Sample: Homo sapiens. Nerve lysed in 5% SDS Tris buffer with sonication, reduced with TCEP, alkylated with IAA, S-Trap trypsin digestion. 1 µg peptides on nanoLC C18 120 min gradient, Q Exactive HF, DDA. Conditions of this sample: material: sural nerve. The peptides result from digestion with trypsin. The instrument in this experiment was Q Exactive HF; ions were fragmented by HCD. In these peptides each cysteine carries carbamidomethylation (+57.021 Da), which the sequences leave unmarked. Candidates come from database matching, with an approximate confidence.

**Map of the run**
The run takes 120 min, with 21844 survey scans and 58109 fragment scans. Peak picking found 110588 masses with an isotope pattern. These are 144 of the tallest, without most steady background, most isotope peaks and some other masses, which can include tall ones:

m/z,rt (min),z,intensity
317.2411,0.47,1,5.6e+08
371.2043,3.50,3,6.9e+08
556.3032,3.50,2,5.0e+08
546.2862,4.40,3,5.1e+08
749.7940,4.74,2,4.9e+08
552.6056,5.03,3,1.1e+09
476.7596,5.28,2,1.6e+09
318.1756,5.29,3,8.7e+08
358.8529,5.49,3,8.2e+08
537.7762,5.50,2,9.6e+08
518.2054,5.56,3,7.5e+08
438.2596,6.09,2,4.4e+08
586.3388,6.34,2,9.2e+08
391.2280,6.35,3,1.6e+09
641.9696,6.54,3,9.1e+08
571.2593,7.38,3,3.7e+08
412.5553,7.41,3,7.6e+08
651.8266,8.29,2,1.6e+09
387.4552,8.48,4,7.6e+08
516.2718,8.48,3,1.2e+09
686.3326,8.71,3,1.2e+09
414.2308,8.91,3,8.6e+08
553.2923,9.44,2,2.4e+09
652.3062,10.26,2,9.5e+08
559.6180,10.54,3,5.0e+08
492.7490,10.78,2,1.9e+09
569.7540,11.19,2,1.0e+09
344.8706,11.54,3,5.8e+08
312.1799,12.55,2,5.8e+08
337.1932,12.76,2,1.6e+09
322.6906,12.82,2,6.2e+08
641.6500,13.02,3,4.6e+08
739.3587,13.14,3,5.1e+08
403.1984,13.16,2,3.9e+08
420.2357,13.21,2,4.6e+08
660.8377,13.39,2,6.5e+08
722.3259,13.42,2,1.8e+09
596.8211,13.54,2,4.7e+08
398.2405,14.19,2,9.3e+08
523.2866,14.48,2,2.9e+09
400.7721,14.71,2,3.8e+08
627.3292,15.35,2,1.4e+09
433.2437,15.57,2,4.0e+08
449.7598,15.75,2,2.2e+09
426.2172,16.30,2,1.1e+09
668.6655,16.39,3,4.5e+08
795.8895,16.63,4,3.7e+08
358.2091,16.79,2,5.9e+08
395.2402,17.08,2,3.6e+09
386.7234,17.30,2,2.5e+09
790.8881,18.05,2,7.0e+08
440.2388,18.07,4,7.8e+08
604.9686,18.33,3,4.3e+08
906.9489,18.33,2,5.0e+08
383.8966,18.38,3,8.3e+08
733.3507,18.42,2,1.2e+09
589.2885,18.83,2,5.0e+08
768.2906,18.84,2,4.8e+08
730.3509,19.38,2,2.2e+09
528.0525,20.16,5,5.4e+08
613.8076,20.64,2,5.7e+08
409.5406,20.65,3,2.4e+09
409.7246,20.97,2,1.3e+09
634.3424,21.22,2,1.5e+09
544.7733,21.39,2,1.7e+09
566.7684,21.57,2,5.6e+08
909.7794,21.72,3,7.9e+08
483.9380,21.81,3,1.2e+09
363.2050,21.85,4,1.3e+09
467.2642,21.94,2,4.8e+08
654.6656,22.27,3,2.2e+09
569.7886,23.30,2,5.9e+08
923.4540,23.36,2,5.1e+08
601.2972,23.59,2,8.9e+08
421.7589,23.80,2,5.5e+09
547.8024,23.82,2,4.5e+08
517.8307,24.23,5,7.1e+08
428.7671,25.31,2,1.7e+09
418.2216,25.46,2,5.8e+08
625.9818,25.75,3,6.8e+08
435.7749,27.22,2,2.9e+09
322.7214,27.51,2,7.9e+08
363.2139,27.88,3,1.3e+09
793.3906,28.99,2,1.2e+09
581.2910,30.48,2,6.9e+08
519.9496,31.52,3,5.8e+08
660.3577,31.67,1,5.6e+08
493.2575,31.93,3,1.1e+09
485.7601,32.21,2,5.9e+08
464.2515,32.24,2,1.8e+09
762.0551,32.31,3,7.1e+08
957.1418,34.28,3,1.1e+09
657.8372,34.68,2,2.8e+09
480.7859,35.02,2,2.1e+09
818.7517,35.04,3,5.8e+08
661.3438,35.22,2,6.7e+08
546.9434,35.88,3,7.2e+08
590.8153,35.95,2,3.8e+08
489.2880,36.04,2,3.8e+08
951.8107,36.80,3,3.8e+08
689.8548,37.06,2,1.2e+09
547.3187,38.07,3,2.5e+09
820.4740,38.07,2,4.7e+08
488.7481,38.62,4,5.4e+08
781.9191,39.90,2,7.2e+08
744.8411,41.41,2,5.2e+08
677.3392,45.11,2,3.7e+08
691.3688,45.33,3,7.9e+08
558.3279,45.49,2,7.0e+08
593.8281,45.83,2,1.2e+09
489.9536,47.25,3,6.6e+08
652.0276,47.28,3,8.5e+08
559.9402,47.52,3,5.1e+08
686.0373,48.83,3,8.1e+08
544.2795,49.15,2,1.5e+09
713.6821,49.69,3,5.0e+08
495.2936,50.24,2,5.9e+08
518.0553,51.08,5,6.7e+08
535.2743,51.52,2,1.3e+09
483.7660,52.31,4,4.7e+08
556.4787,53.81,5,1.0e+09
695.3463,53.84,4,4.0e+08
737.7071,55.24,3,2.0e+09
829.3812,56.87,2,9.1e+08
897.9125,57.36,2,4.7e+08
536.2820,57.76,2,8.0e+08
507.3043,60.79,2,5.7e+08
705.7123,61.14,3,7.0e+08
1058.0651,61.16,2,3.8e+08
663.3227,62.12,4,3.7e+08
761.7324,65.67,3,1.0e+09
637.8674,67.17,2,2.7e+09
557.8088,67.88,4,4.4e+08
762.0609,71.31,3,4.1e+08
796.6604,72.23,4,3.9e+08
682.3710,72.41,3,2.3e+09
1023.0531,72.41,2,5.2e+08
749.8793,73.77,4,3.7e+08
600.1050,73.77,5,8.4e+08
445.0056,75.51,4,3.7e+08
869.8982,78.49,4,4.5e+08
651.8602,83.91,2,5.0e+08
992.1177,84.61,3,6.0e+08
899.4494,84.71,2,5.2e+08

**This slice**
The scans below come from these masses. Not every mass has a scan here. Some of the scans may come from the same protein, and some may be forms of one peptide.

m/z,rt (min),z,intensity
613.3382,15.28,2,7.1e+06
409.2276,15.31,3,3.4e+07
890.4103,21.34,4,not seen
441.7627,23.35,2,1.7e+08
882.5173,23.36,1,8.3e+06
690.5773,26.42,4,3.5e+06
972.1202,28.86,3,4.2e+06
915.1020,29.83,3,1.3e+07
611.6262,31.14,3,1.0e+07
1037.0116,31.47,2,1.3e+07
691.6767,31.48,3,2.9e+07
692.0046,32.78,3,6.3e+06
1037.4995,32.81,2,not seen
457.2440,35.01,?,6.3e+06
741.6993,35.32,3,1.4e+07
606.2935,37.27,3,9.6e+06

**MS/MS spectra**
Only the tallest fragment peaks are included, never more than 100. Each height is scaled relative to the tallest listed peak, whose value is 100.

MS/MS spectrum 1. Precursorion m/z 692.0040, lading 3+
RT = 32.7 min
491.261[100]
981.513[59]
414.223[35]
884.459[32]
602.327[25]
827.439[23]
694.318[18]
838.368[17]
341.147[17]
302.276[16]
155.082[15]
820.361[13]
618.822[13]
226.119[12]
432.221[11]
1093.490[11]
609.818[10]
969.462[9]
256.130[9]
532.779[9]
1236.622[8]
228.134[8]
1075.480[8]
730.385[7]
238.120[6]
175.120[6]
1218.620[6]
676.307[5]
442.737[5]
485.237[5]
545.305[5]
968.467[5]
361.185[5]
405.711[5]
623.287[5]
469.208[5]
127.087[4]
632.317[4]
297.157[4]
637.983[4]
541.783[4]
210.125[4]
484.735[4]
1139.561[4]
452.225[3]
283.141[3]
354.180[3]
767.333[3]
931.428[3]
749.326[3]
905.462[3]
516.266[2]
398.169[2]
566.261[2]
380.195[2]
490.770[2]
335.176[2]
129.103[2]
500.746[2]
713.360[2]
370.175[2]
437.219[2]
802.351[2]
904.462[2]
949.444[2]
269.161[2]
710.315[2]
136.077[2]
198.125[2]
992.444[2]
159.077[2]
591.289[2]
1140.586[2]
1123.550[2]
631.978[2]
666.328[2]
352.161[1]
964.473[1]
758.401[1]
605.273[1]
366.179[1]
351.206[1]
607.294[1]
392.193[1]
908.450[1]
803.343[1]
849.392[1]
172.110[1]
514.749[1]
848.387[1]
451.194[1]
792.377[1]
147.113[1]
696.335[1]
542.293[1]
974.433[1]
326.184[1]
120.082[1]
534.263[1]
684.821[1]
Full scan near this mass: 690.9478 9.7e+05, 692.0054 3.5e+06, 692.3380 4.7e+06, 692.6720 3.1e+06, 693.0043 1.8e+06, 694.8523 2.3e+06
Peaks accounted for:
- 175.120: y1 +R
- 361.185: y3 +GQ[+0.9840]
- 432.221: y4 +A
- 545.305: y5 +I
- 602.327: y6 +G
- 730.385: y7 +Q
- 827.439: y8 +P
- 414.223: y8++
- 884.459: y9 +G
- 442.737: y9++
- 981.513: y10 +P
- 491.261: y10++
- 541.783: y11++ +T
- 618.822: y13++ +PG
- 370.175: b5
- 710.315: b9
- 767.333: b10 +G
- 838.368: b11 +A
- 992.444: b13 +PG
- 1093.490: b14 +T
- 713.360: y7-NH3
- 405.711: y8-NH3++
- 532.779: y11-H2O++
- 1218.620: y13-H2O
- 609.818: y13-H2O++
- 352.161: b5-H2O
- 749.326: b10-H2O
- 820.361: b11-H2O
- 974.433: b13-H2O
- 1075.480: b14-H2O
- 127.087: internal PG-CO
- 155.082: internal PG
- 159.077: internal GT
- 198.125: internal PQ-CO
- 226.119: internal PQ
- 238.120: internal PGT-H2O
- 256.130: internal PGT
- 283.141: internal GPQ
- 297.157: internal PAGA
- 341.147: internal PGAD
- 380.195: internal PGPQ
- 398.169: internal PGADG
Hits:
#1 GSPGADGPAGAPGTPGPQGIAGQ[+0.9840]R, confident, 98%

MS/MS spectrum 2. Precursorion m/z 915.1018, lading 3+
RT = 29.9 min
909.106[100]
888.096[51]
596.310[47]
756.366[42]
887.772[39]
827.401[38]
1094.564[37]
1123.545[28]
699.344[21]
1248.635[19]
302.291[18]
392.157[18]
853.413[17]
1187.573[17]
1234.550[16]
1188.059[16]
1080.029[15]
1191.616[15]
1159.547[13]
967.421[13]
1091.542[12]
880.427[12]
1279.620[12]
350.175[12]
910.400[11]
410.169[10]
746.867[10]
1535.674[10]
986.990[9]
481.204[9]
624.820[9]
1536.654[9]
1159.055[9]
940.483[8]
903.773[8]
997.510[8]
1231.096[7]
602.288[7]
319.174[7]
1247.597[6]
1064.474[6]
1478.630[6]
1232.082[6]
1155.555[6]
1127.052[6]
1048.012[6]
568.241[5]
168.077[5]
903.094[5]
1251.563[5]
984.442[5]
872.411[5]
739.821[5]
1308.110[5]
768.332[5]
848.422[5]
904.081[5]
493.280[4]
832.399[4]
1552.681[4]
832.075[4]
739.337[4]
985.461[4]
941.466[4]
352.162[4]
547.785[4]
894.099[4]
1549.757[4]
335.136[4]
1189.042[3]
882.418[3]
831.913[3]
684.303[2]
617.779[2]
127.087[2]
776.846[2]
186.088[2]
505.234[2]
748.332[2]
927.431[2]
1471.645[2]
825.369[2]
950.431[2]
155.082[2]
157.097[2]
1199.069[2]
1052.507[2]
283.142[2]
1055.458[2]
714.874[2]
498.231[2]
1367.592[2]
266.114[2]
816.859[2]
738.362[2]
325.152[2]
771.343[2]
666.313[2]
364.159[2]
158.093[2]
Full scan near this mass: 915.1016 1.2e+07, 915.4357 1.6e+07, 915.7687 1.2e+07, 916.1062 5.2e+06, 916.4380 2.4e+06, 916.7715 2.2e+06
Peaks accounted for:
- 319.174: y3 +SGR
- 505.234: y5 +GE
- 602.288: y6 +P
- 699.344: y7 +P
- 350.175: y7++
- 756.366: y8 +G
- 827.401: y9 +A
- 940.483: y10 +L
- 997.510: y11 +G
- 1094.564: y12 +P
- 547.785: y12++
- 1191.616: y13 +P
- 596.310: y13++
- 1248.635: y14 +G
- 624.820: y14++
- 746.867: y16++ +PM[+15.9949]
- 1549.757: y17 +G
- 831.913: y18++ +P[+15.9949]
- 880.427: y19++ +P
- 986.990: y21++ +RG
- 1080.029: y23++ +GE
- 1123.545: y24++ +S
- 1159.055: y25++ +A
- 1187.573: y26++ +G
- 1231.096: y27++ +S
- 1279.620: y28++ +P
- 853.413: y28+++
- 1308.110: y29++ +G
- 872.411: y29+++
- 186.088: b2 +QG
- 283.142: b3 +P
- 498.231: b6 +SGA
- 927.431: b10
- 984.442: b11 +G
- 1251.563: b14 +PP[+15.9949]G
- 748.332: b16++ +PM[+15.9949]
- 1552.681: b17 +G
- 776.846: b17++
- 825.369: b18++ +P
- 738.362: y8-H2O
- 739.337: y8-NH3
- 1091.542: y24-CH4SO++
- 1127.052: y25-CH4SO++
- 168.077: b2-H2O
- 266.114: b3-NH3
- 352.162: b4-H2O
- 410.169: b5-NH3
- 481.204: b6-NH3
- 568.241: b7-NH3
- 910.400: b10-NH3
- 967.421: b11-NH3
- 1064.474: b12-NH3
- 1234.550: b14-NH3
- 617.779: b14-NH3++
- 666.313: b15-NH3++
- 1478.630: b16-NH3
- 739.821: b16-NH3++
- 1535.674: b17-NH3
- 768.332: b17-NH3++
- 816.859: b18-NH3++
- 950.431: b21-NH3++
- 985.461: b22-H2O++
- 1247.597: b28-H2O++
- 158.093: a2
- 909.106: p-H2O+++
- 127.087: internal GP-CO
- 155.082: internal GP
- 325.152: internal GPP[+15.9949]G
- 493.280: internal PPGLAG
- 1159.547: y25++ isotope
Hits:
#1 QGPSGASGERGPP[+15.9949]GPM[+15.9949]GPPGLAGPPGESGR, tentative, 45%
#2 QGPSGASGERGPP[+15.9949]GP[+15.9949]MGPPGLAGPPGESGR, doubtful, 30%
The site of the modification is ambiguous.

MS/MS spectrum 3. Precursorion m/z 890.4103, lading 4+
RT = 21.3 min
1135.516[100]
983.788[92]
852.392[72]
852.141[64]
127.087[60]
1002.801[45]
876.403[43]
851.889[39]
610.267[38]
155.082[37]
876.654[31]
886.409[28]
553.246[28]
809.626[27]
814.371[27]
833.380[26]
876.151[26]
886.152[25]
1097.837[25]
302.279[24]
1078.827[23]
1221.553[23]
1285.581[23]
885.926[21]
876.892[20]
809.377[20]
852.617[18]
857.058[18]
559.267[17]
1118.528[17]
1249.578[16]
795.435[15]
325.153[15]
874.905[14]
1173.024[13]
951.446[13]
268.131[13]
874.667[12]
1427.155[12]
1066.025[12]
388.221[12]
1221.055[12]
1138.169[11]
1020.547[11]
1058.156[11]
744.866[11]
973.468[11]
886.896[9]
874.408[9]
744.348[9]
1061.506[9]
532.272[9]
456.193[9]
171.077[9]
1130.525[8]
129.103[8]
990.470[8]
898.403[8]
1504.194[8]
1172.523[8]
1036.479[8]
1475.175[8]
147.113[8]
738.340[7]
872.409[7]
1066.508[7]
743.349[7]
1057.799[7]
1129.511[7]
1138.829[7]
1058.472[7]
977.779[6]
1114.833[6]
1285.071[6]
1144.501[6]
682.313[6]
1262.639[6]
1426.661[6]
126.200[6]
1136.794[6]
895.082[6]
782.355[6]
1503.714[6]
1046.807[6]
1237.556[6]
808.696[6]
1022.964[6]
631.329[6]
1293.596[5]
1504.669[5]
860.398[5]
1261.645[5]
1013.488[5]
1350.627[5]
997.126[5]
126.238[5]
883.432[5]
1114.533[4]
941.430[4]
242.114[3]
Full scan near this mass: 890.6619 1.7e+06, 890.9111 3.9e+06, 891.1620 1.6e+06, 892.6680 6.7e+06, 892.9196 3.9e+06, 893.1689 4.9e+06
Peaks accounted for:
- 147.113: y1 +K
- 388.221: y4 +P[+15.9949]GA
- 532.272: y6 +GS
- 973.468: y10
- 559.267: y12++ +GS
- 744.348: y16++
- 1022.964: y22++
- 682.313: y22+++
- 1172.523: y25++ +P[+15.9949]GE
- 1221.055: y26++ +P
- 814.371: y26+++
- 1249.578: y27++ +G
- 833.380: y27+++
- 1285.071: y28++ +A
- 857.058: y28+++
- 1426.661: y31++ +P[+15.9949]GL
- 951.446: y31+++
- 1475.175: y32++ +P
- 983.788: y32+++
- 1503.714: y33++ +G
- 1002.801: y33+++
- 1078.827: y35+++ +PM
- 1097.837: y36+++ +G
- 1135.516: y37+++ +P[+15.9949]
- 851.889: y37++++
- 876.151: y38++++ +P
- 155.082: b2 +GP
- 268.131: b3 +P[+15.9949]
- 325.153: b4 +G
- 553.246: b6 +PM
- 610.267: b7 +G
- 990.470: b11
- 1061.506: b12 +A
- 1118.528: b13 +G
- 1036.479: b23++
- 1221.553: b27++
- 1293.596: b29++ +GS
- 1057.799: b35+++
- 1138.169: b38+++ +P[+15.9949]GA
- 129.103: y1-H2O
- 127.087: a2
- 886.152: p-NH3++++
- 171.077: internal P[+15.9949]G
- 242.114: internal GAP[+15.9949]
- 456.193: internal P[+15.9949]GPMG
- 852.141: y37++++ isotope
- 852.392: y37++++ 2nd isotope
- 876.403: y38++++ isotope
- 876.654: y38++++ 2nd isotope
- 886.409: p-NH3++++ isotope
- 1173.024: y25++ isotope
- 1427.155: y31++ isotope
Hits:
#1 GPP[+15.9949]GPMGPP[+15.9949]GLAGPP[+15.9949]GESGREGAP[+15.9949]GAEGSP[+15.9949]GRDGSP[+15.9949]GAK, doubtful, 35%

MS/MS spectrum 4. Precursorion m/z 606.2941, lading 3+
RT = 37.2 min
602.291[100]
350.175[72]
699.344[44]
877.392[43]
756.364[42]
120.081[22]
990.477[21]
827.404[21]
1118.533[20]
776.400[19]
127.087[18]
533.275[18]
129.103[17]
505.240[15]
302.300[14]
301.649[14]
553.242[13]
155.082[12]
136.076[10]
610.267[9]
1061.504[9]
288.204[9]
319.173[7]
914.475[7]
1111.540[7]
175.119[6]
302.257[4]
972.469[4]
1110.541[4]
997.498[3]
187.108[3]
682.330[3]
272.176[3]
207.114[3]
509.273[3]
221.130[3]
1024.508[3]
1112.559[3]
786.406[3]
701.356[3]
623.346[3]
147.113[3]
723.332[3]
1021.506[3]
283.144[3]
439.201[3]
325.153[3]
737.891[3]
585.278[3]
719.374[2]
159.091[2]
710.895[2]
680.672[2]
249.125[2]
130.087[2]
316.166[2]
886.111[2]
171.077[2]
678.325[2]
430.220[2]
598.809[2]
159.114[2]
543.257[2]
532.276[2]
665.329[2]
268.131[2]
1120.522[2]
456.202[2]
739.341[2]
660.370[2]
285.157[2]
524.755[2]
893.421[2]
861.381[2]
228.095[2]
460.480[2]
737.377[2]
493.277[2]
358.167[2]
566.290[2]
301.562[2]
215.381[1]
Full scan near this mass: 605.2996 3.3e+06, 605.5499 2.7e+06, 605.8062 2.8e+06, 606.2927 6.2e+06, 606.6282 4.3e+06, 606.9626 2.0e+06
Peaks accounted for:
- 175.119: y1 +R
- 319.173: y3 +SG
- 505.240: y5 +GE
- 602.291: y6 +P
- 301.649: y6++
- 699.344: y7 +P
- 350.175: y7++
- 756.364: y8 +G
- 827.404: y9 +A
- 997.498: y11 +GL
- 155.082: b2 +GP
- 268.131: b3 +P[+15.9949]
- 325.153: b4 +G
- 553.242: b6 +PM
- 610.267: b7 +G
- 877.392: b10 +PP[+15.9949]G
- 990.477: b11 +L
- 1061.504: b12 +A
- 1118.533: b13 +G
- 739.341: y8-NH3
- 972.469: b11-H2O
- 127.087: a2
- 171.077: internal P[+15.9949]G
- 509.273: internal PP[+15.9949]GLAG
Hits:
#1 GPP[+15.9949]GPMGPP[+15.9949]GLAGPPGESGR, leaning, 70%

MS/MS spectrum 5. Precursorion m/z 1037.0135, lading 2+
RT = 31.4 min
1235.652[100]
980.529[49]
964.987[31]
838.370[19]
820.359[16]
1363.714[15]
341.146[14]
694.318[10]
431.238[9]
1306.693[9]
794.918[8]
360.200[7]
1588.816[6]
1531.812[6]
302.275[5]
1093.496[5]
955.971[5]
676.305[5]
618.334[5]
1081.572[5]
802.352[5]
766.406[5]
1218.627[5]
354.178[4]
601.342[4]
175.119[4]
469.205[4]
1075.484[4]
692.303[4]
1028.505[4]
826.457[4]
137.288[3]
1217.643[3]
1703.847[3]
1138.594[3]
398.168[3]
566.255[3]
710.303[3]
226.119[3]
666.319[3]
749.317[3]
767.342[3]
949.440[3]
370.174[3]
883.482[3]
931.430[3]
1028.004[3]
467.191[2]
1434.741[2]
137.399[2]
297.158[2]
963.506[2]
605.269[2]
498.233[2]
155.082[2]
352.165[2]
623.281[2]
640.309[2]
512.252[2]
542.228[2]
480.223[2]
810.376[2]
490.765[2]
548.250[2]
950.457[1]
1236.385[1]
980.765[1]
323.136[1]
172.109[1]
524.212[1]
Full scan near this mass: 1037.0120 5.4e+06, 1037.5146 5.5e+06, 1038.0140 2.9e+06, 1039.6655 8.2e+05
Compared with scan 1, the neutral mass is about 0.98 Da lighter. Recurring here: scan 1's b5, b9, b10, b11, b14 and y1. Moved by the same mass: scan 1's y3 to 360.200, y4 to 431.238, y6 to 601.342, y8 to 826.457, y9 to 883.482.
Peaks accounted for:
- 175.119: y1 +R
- 360.200: y3 +GQ
- 431.238: y4 +A
- 601.342: y6 +GI
- 826.457: y8 +PQ
- 883.482: y9 +G
- 980.529: y10 +P
- 1081.572: y11 +T
- 1138.594: y12 +G
- 1235.652: y13 +P
- 618.334: y13++
- 1306.693: y14 +A
- 1363.714: y15 +G
- 1434.741: y16 +A
- 1531.812: y17 +P
- 766.406: y17++
- 1588.816: y18 +G
- 794.918: y18++
- 1703.847: y19 +D
- 964.987: y22++ +PGA
- 370.174: b5
- 542.228: b7 +DG
- 710.303: b9 +PA
- 767.342: b10 +G
- 838.370: b11 +A
- 1093.496: b14 +PGT
- 963.506: y10-NH3
- 1217.643: y13-H2O
- 1218.627: y13-NH3
- 955.971: y22-H2O++
- 352.165: b5-H2O
- 467.191: b6-H2O
- 524.212: b7-H2O
- 692.303: b9-H2O
- 749.317: b10-H2O
- 820.359: b11-H2O
- 1075.484: b14-H2O
- 810.376: a11
- 1028.004: p-H2O++
- 1028.505: p-NH3++
- 155.082: internal PG
- 226.119: internal PQ
- 297.158: internal PAGA
- 341.146: internal PGAD
- 398.168: internal PGADG
Hits:
#1 GSPGADGPAGAPGTPGPQGIAGQR, confident, 99%

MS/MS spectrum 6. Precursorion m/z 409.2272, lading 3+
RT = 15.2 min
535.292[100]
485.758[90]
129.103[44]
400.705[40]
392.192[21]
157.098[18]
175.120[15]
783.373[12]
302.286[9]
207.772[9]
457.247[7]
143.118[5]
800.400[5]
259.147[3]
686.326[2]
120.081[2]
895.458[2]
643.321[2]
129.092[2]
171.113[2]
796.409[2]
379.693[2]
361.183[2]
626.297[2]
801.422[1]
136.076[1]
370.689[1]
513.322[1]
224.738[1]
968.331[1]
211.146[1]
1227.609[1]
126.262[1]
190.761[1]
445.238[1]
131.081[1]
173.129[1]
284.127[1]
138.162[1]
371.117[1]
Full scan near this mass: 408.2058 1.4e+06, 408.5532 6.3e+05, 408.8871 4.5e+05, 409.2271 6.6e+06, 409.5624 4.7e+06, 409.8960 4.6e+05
Peaks accounted for:
- 175.120: y1 +R
- 361.183: y3 +GE
- 259.147: y4++ +R
- 800.400: y7 +PGQ[+0.9840]
- 400.705: y7++
- 457.247: y8++ +L
- 485.758: y9++ +G
- 535.292: y10++ +V
- 157.098: b2 +GV
- 686.326: y6-NH3
- 783.373: y7-NH3
- 392.192: y7-NH3++
- 129.103: a2
- 143.118: internal GL-CO
- 171.113: internal GL
- 211.146: internal LP
- 284.127: internal PGQ[+0.9840]
Hits:
#1 GVVGLPGQ[+0.9840]RGER, confident, 98%

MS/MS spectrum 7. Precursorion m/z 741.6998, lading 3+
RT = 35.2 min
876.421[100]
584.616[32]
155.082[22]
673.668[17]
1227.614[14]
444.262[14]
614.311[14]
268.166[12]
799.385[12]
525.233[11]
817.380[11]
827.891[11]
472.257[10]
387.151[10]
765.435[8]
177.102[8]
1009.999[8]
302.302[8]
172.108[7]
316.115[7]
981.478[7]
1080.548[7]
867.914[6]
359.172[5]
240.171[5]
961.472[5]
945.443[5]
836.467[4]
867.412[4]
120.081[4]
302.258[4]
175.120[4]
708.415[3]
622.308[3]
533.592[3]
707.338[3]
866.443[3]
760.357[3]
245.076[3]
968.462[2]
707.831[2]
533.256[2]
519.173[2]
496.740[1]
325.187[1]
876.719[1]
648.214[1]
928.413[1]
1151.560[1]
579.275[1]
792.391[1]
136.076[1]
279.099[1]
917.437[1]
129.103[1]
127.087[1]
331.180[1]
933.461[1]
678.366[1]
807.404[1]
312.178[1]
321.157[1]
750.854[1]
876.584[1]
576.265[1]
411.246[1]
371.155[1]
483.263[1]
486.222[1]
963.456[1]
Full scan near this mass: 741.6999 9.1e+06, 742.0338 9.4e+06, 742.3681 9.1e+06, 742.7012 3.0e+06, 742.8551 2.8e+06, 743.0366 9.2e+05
Peaks accounted for:
- 175.120: y1 +R
- 576.265: y6
- 760.357: y8 +PS
- 817.380: y9 +G
- 945.443: y10 +Q
- 1227.614: y13 +PGK
- 614.311: y13++
- 707.338: y15++ +GE
- 750.854: y16++ +S
- 799.385: y17++ +P
- 827.891: y18++ +G
- 876.421: y19++ +P
- 961.472: y21++ +GL
- 1009.999: y22++ +P
- 673.668: y22+++
- 359.172: b4
- 472.257: b5 +L
- 928.413: y10-NH3
- 867.412: y19-H2O++
- 867.914: y19-NH3++
- 792.391: b9-H2O
- 177.102: a2
- 444.262: a5
- 127.087: internal PG-CO
- 155.082: internal PG
- 268.166: internal PGL
- 325.187: internal GLPG
- 371.155: internal PSGE
- 525.233: internal PGPSGE
- 120.081: immonium F
Hits:
#1 GFPGLPGPSGEPGKQGPSGASGER, confident, 99%

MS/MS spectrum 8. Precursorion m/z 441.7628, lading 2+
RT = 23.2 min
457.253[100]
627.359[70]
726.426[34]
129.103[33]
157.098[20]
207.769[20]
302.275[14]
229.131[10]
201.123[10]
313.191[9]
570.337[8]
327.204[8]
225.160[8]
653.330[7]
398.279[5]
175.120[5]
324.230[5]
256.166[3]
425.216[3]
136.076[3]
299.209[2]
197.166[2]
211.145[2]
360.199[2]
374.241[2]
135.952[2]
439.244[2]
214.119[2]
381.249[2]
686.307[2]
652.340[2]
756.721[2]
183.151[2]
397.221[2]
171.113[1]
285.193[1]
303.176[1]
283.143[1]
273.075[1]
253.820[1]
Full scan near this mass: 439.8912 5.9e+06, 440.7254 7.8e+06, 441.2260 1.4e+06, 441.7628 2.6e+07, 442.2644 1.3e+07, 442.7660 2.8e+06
Compared with scan 6, this peptide measures about 343.15 Da lighter. Recurring here: that scan's b2 and y1. Moved by the same mass, divided by the ion's charge: that scan's y7 to 457.253 (y4 here), y7++ to 229.131 (y4++ here).
Peaks accounted for:
- 175.120: y1 +R
- 303.176: y2 +Q
- 360.199: y3 +G
- 457.253: y4 +P
- 229.131: y4++
- 570.337: y5 +L
- 627.359: y6 +G
- 726.426: y7 +V
- 157.098: b2 +GV
- 256.166: b3 +V
- 313.191: b4 +G
- 439.244: y4-H2O
- 129.103: a2
- 285.193: a4
- 171.113: internal GL
- 183.151: internal LP-CO
- 211.145: internal LP
- 283.143: internal PGQ
Hits:
#1 GVVGLPGQR, confident, 99%

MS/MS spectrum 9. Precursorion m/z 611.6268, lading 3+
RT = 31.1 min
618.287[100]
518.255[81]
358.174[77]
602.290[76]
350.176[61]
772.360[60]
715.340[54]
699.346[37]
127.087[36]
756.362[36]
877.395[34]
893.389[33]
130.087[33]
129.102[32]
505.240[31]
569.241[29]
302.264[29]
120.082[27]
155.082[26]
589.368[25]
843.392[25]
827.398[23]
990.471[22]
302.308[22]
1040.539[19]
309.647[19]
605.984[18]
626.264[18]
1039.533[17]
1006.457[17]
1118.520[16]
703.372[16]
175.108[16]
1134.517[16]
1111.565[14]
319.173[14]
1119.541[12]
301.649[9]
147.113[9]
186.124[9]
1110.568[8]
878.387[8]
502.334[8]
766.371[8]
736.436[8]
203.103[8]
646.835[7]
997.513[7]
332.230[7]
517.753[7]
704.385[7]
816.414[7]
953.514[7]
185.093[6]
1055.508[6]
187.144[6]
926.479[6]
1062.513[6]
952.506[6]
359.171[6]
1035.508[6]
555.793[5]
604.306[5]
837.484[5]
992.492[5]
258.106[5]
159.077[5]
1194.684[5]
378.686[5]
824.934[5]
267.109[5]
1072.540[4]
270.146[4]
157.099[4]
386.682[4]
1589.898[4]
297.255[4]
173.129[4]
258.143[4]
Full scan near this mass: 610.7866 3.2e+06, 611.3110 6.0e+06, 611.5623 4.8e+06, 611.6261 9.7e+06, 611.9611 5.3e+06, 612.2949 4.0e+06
Peaks accounted for:
- 319.173: y3 +SGR
- 505.240: y5 +GE
- 602.290: y6 +P
- 301.649: y6++
- 699.346: y7 +P
- 350.176: y7++
- 756.362: y8 +G
- 378.686: y8++
- 827.398: y9 +A
- 997.513: y11 +GL
- 1110.568: y12 +P[+15.9949]
- 604.306: y13++ +P
- 155.082: b2 +GP
- 569.241: b6
- 626.264: b7 +G
- 893.389: b10 +PP[+15.9949]G
- 1006.457: b11 +L
- 1134.517: b13 +AG
- 772.360: b9-CH4SO
- 127.087: a2
Hits:
#1 GPP[+15.9949]GPM[+15.9949]GPP[+15.9949]GLAGPPGESGR, doubtful, 30%
#2 GPP[+15.9949]GP[+15.9949]MGPP[+15.9949]GLAGPPGESGR, doubtful, 15%
#3 GPP[+15.9949]GPM[+15.9949]GPPGLAGPP[+15.9949]GESGR, doubtful, 15%
#4 GPP[+15.9949]GP[+15.9949]MGPPGLAGPP[+15.9949]GESGR, doubtful, 5%
The site of the modification is ambiguous.

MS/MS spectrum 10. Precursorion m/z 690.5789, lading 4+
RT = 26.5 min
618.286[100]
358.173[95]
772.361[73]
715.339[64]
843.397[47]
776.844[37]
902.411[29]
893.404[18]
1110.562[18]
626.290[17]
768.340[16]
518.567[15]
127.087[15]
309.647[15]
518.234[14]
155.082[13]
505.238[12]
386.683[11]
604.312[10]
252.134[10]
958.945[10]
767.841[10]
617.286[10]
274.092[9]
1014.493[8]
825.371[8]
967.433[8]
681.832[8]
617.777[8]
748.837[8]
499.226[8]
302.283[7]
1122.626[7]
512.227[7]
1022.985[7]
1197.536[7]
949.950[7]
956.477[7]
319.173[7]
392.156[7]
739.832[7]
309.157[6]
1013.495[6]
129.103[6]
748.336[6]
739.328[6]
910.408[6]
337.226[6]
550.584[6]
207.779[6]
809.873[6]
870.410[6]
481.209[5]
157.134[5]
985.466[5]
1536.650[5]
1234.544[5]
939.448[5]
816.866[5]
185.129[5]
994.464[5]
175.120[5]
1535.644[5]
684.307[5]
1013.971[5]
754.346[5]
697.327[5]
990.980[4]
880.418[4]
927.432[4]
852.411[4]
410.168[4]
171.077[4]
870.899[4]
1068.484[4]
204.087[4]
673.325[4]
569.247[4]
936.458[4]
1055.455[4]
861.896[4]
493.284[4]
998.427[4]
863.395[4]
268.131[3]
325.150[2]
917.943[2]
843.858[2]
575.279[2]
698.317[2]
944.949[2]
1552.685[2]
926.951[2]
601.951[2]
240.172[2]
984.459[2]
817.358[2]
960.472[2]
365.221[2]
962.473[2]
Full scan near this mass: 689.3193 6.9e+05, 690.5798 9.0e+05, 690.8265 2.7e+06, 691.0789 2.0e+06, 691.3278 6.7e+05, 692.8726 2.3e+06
Peaks accounted for:
- 175.120: y1 +R
- 319.173: y3 +SG
- 505.238: y5 +GE
- 618.286: y6 +P[+15.9949]
- 309.647: y6++
- 715.339: y7 +P
- 358.173: y7++
- 772.361: y8 +G
- 386.683: y8++
- 843.397: y9 +A
- 956.477: y10 +L
- 1013.495: y11 +G
- 1110.562: y12 +P
- 604.312: y13++ +P
- 927.432: b10
- 984.459: b11 +G
- 626.290: b14++ +PP[+15.9949]G
- 748.336: b16++ +PM[+15.9949]
- 1552.685: b17 +G
- 776.844: b17++
- 825.371: b18++ +P
- 902.411: b20++ +PG
- 958.945: b21++ +L
- 994.464: b22++ +A
- 1022.985: b23++ +G
- 697.327: y7-H2O
- 698.317: y7-NH3
- 754.346: y8-H2O
- 939.448: y10-NH3
- 410.168: b5-NH3
- 481.209: b6-NH3
- 910.408: b10-NH3
- 967.433: b11-NH3
- 1234.544: b14-NH3
- 617.286: b14-H2O++
- 617.777: b14-NH3++
- 739.328: b16-H2O++
- 1535.644: b17-NH3
- 767.841: b17-H2O++
- 768.340: b17-NH3++
- 816.866: b18-NH3++
- 893.404: b20-H2O++
- 949.950: b21-H2O++
- 985.466: b22-H2O++
- 1013.971: b23-H2O++
- 127.087: internal GP-CO
- 155.082: internal GP
- 157.134: internal LA-CO
- 171.077: internal P[+15.9949]G
- 185.129: internal LA
- 252.134: internal GPP
- 268.131: internal GPP[+15.9949]
- 309.157: internal GPPG
- 325.150: internal GPP[+15.9949]G
- 365.221: internal PPGL
- 739.832: b16-H2O++ isotope
- 748.837: b16++ isotope
- 1536.650: b17-NH3 isotope
Hits:
#1 QGPSGASGERGPP[+15.9949]GPM[+15.9949]GPPGLAGPP[+15.9949]GESGR, tentative, 50%
#2 QGPSGASGERGPP[+15.9949]GP[+15.9949]MGPPGLAGPP[+15.9949]GESGR, doubtful, 15%
The site of the modification is ambiguous.

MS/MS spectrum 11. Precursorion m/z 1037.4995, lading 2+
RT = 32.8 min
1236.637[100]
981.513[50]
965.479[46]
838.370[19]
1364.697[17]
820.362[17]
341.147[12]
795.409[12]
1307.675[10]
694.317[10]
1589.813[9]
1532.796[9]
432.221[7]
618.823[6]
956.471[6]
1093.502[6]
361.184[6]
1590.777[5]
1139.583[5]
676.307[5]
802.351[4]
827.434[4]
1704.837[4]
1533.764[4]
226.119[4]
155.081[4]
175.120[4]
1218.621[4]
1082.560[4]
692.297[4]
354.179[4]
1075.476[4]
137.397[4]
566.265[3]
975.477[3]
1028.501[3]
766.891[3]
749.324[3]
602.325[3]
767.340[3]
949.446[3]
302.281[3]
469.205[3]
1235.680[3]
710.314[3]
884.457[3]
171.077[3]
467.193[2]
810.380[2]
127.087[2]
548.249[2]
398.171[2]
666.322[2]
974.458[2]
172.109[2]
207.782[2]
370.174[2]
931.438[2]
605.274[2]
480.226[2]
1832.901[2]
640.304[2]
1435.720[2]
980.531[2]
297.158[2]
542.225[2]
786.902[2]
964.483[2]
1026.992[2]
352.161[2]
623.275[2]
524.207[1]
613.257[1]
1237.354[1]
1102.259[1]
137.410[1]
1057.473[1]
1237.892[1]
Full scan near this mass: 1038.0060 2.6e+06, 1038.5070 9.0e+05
Same neutral mass as scan 1, in a different charge state and at about the same time. Shared peaks include that scan's y1, y3, y4, y6, y8, y9, y10 and y13++.
Peaks accounted for:
- 175.120: y1 +R
- 361.184: y3 +GQ[+0.9840]
- 432.221: y4 +A
- 602.325: y6 +GI
- 827.434: y8 +PQ
- 884.457: y9 +G
- 981.513: y10 +P
- 1082.560: y11 +T
- 1139.583: y12 +G
- 1236.637: y13 +P
- 618.823: y13++
- 1307.675: y14 +A
- 1364.697: y15 +G
- 1435.720: y16 +A
- 1532.796: y17 +P
- 766.891: y17++
- 1589.813: y18 +G
- 795.409: y18++
- 1704.837: y19 +D
- 1832.901: y21 +GA
- 965.479: y22++ +P
- 370.174: b5
- 542.225: b7 +DG
- 710.314: b9 +PA
- 767.340: b10 +G
- 838.370: b11 +A
- 1093.502: b14 +PGT
- 964.483: y10-NH3
- 1218.621: y13-H2O
- 786.902: y18-NH3++
- 956.471: y22-H2O++
- 352.161: b5-H2O
- 467.193: b6-H2O
- 524.207: b7-H2O
- 692.297: b9-H2O
- 749.324: b10-H2O
- 820.362: b11-H2O
- 1075.476: b14-H2O
- 810.380: a11
- 1028.501: p-H2O++
- 127.087: internal PG-CO
- 155.081: internal PG
- 226.119: internal PQ
- 297.158: internal PAGA
- 341.147: internal PGAD
- 398.171: internal PGADG
Hits:
#1 GSPGADGPAGAPGTPGPQGIAGQ[+0.9840]R, fairly confident, 95%

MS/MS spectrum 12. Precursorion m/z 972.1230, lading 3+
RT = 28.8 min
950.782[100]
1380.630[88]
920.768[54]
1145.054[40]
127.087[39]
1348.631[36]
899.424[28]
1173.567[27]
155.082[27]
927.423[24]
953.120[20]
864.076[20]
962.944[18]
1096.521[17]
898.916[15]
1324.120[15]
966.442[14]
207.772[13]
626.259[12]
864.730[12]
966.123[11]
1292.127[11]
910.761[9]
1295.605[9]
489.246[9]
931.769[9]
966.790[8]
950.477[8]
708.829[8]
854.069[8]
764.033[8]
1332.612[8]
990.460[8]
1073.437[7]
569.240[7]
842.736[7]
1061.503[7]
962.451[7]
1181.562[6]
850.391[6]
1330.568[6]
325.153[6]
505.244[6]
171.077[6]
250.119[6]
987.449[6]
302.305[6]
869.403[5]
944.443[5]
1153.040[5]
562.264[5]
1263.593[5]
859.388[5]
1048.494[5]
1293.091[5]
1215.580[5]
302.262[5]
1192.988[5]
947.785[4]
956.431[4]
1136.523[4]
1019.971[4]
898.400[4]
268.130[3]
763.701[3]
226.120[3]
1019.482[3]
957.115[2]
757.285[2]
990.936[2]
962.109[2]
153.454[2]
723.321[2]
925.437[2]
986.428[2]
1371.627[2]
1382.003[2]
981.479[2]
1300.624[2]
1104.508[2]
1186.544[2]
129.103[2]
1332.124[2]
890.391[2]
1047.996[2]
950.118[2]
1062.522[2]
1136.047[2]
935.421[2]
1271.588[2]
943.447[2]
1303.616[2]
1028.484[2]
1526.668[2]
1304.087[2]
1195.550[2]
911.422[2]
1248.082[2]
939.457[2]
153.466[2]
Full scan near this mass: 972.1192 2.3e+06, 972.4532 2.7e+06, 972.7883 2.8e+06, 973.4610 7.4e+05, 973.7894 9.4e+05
Peaks accounted for:
- 489.246: y5
- 859.388: y9
- 987.449: y11 +GA
- 708.829: y15++
- 850.391: y18++ +PGE
- 898.916: y19++ +P
- 927.423: y20++ +G
- 962.944: y21++ +A
- 1019.482: y22++ +L
- 1047.996: y23++ +G
- 1096.521: y24++ +P
- 1145.054: y25++ +P
- 1173.567: y26++ +G
- 1295.605: y28++ +PM[+15.9949]
- 1324.120: y29++ +G
- 1380.630: y30++ +P[+15.9949]
- 920.768: y30+++
- 155.082: b2 +GP
- 268.130: b3 +P[+15.9949]
- 325.153: b4 +G
- 569.240: b6 +PM[+15.9949]
- 626.259: b7 +G
- 723.321: b8 +P
- 990.460: b11 +PGL
- 1061.503: b12 +A
- 1215.580: b14 +GP
- 1028.484: b23++
- 890.391: y19-NH3++
- 1136.047: y25-H2O++
- 1136.523: y25-NH3++
- 1348.631: y30-CH4SO++
- 1371.627: y30-H2O++
- 250.119: b3-H2O
- 505.244: b6-CH4SO
- 562.264: b7-CH4SO
- 1019.971: b23-NH3++
- 1104.508: b25-H2O++
- 127.087: a2
- 950.782: p-CH4SO+++
- 966.123: p-H2O+++
- 966.442: p-NH3+++
- 171.077: internal P[+15.9949]G
- 226.120: internal AGP
- 899.424: y19++ isotope
- 1048.494: y23++ isotope
Hits:
#1 GPP[+15.9949]GPM[+15.9949]GPPGLAGPPGESGREGAP[+15.9949]GAEGSP[+15.9949]GR, tentative, 55%
#2 GPP[+15.9949]GP[+15.9949]MGPPGLAGPPGESGREGAP[+15.9949]GAEGSP[+15.9949]GR, doubtful, 15%
The site of the modification is ambiguous.

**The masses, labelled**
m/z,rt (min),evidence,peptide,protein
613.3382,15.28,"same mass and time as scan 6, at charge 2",GVVGLPGQ[+0.9840]RGER,COL1A1
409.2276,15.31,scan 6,GVVGLPGQ[+0.9840]RGER,COL1A1
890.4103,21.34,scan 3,GPP[+15.9949]GPMGPP[+15.9949]GLAGPP[+15.9949]GESGREGAP[+15.9949]GAEGSP[+15.9949]GRDGSP[+15.9949]GAK (only a guess),"COL1A1, if the peptide is right"
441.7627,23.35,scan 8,GVVGLPGQR,COL1A1
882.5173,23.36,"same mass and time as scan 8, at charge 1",GVVGLPGQR,COL1A1
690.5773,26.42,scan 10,QGPSGASGERGPP[+15.9949]GPM[+15.9949]GPPGLAGPP[+15.9949]GESGR (uncertain),"COL1A1, if the peptide is right"
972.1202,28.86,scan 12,GPP[+15.9949]GPM[+15.9949]GPPGLAGPPGESGREGAP[+15.9949]GAEGSP[+15.9949]GR (uncertain),"COL1A1, if the peptide is right"
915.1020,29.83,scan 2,QGPSGASGERGPP[+15.9949]GPM[+15.9949]GPPGLAGPPGESGR (only a guess),"COL1A1, if the peptide is right"
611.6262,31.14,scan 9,GPP[+15.9949]GPM[+15.9949]GPP[+15.9949]GLAGPPGESGR (only a guess),"COL1A1, if the peptide is right"
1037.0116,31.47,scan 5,GSPGADGPAGAPGTPGPQGIAGQR,COL1A1
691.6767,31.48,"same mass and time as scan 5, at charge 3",GSPGADGPAGAPGTPGPQGIAGQR,COL1A1
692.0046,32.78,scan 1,GSPGADGPAGAPGTPGPQGIAGQ[+0.9840]R,COL1A1
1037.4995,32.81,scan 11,GSPGADGPAGAPGTPGPQGIAGQ[+0.9840]R,COL1A1
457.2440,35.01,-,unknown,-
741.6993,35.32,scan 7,GFPGLPGPSGEPGKQGPSGASGER,COL1A1
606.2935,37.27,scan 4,GPP[+15.9949]GPMGPP[+15.9949]GLAGPPGESGR (uncertain),"COL1A1, if the peptide is right"

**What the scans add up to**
- Scans 1, 5, 6, 7, 8 and 11: 4 peptides of Collagen alpha-1(I) chain (COL1A1, P02452). These scans cover residues 935-994 of its 1464 residues. Scans 2, 3, 4, 9, 10 and 12 may belong here too.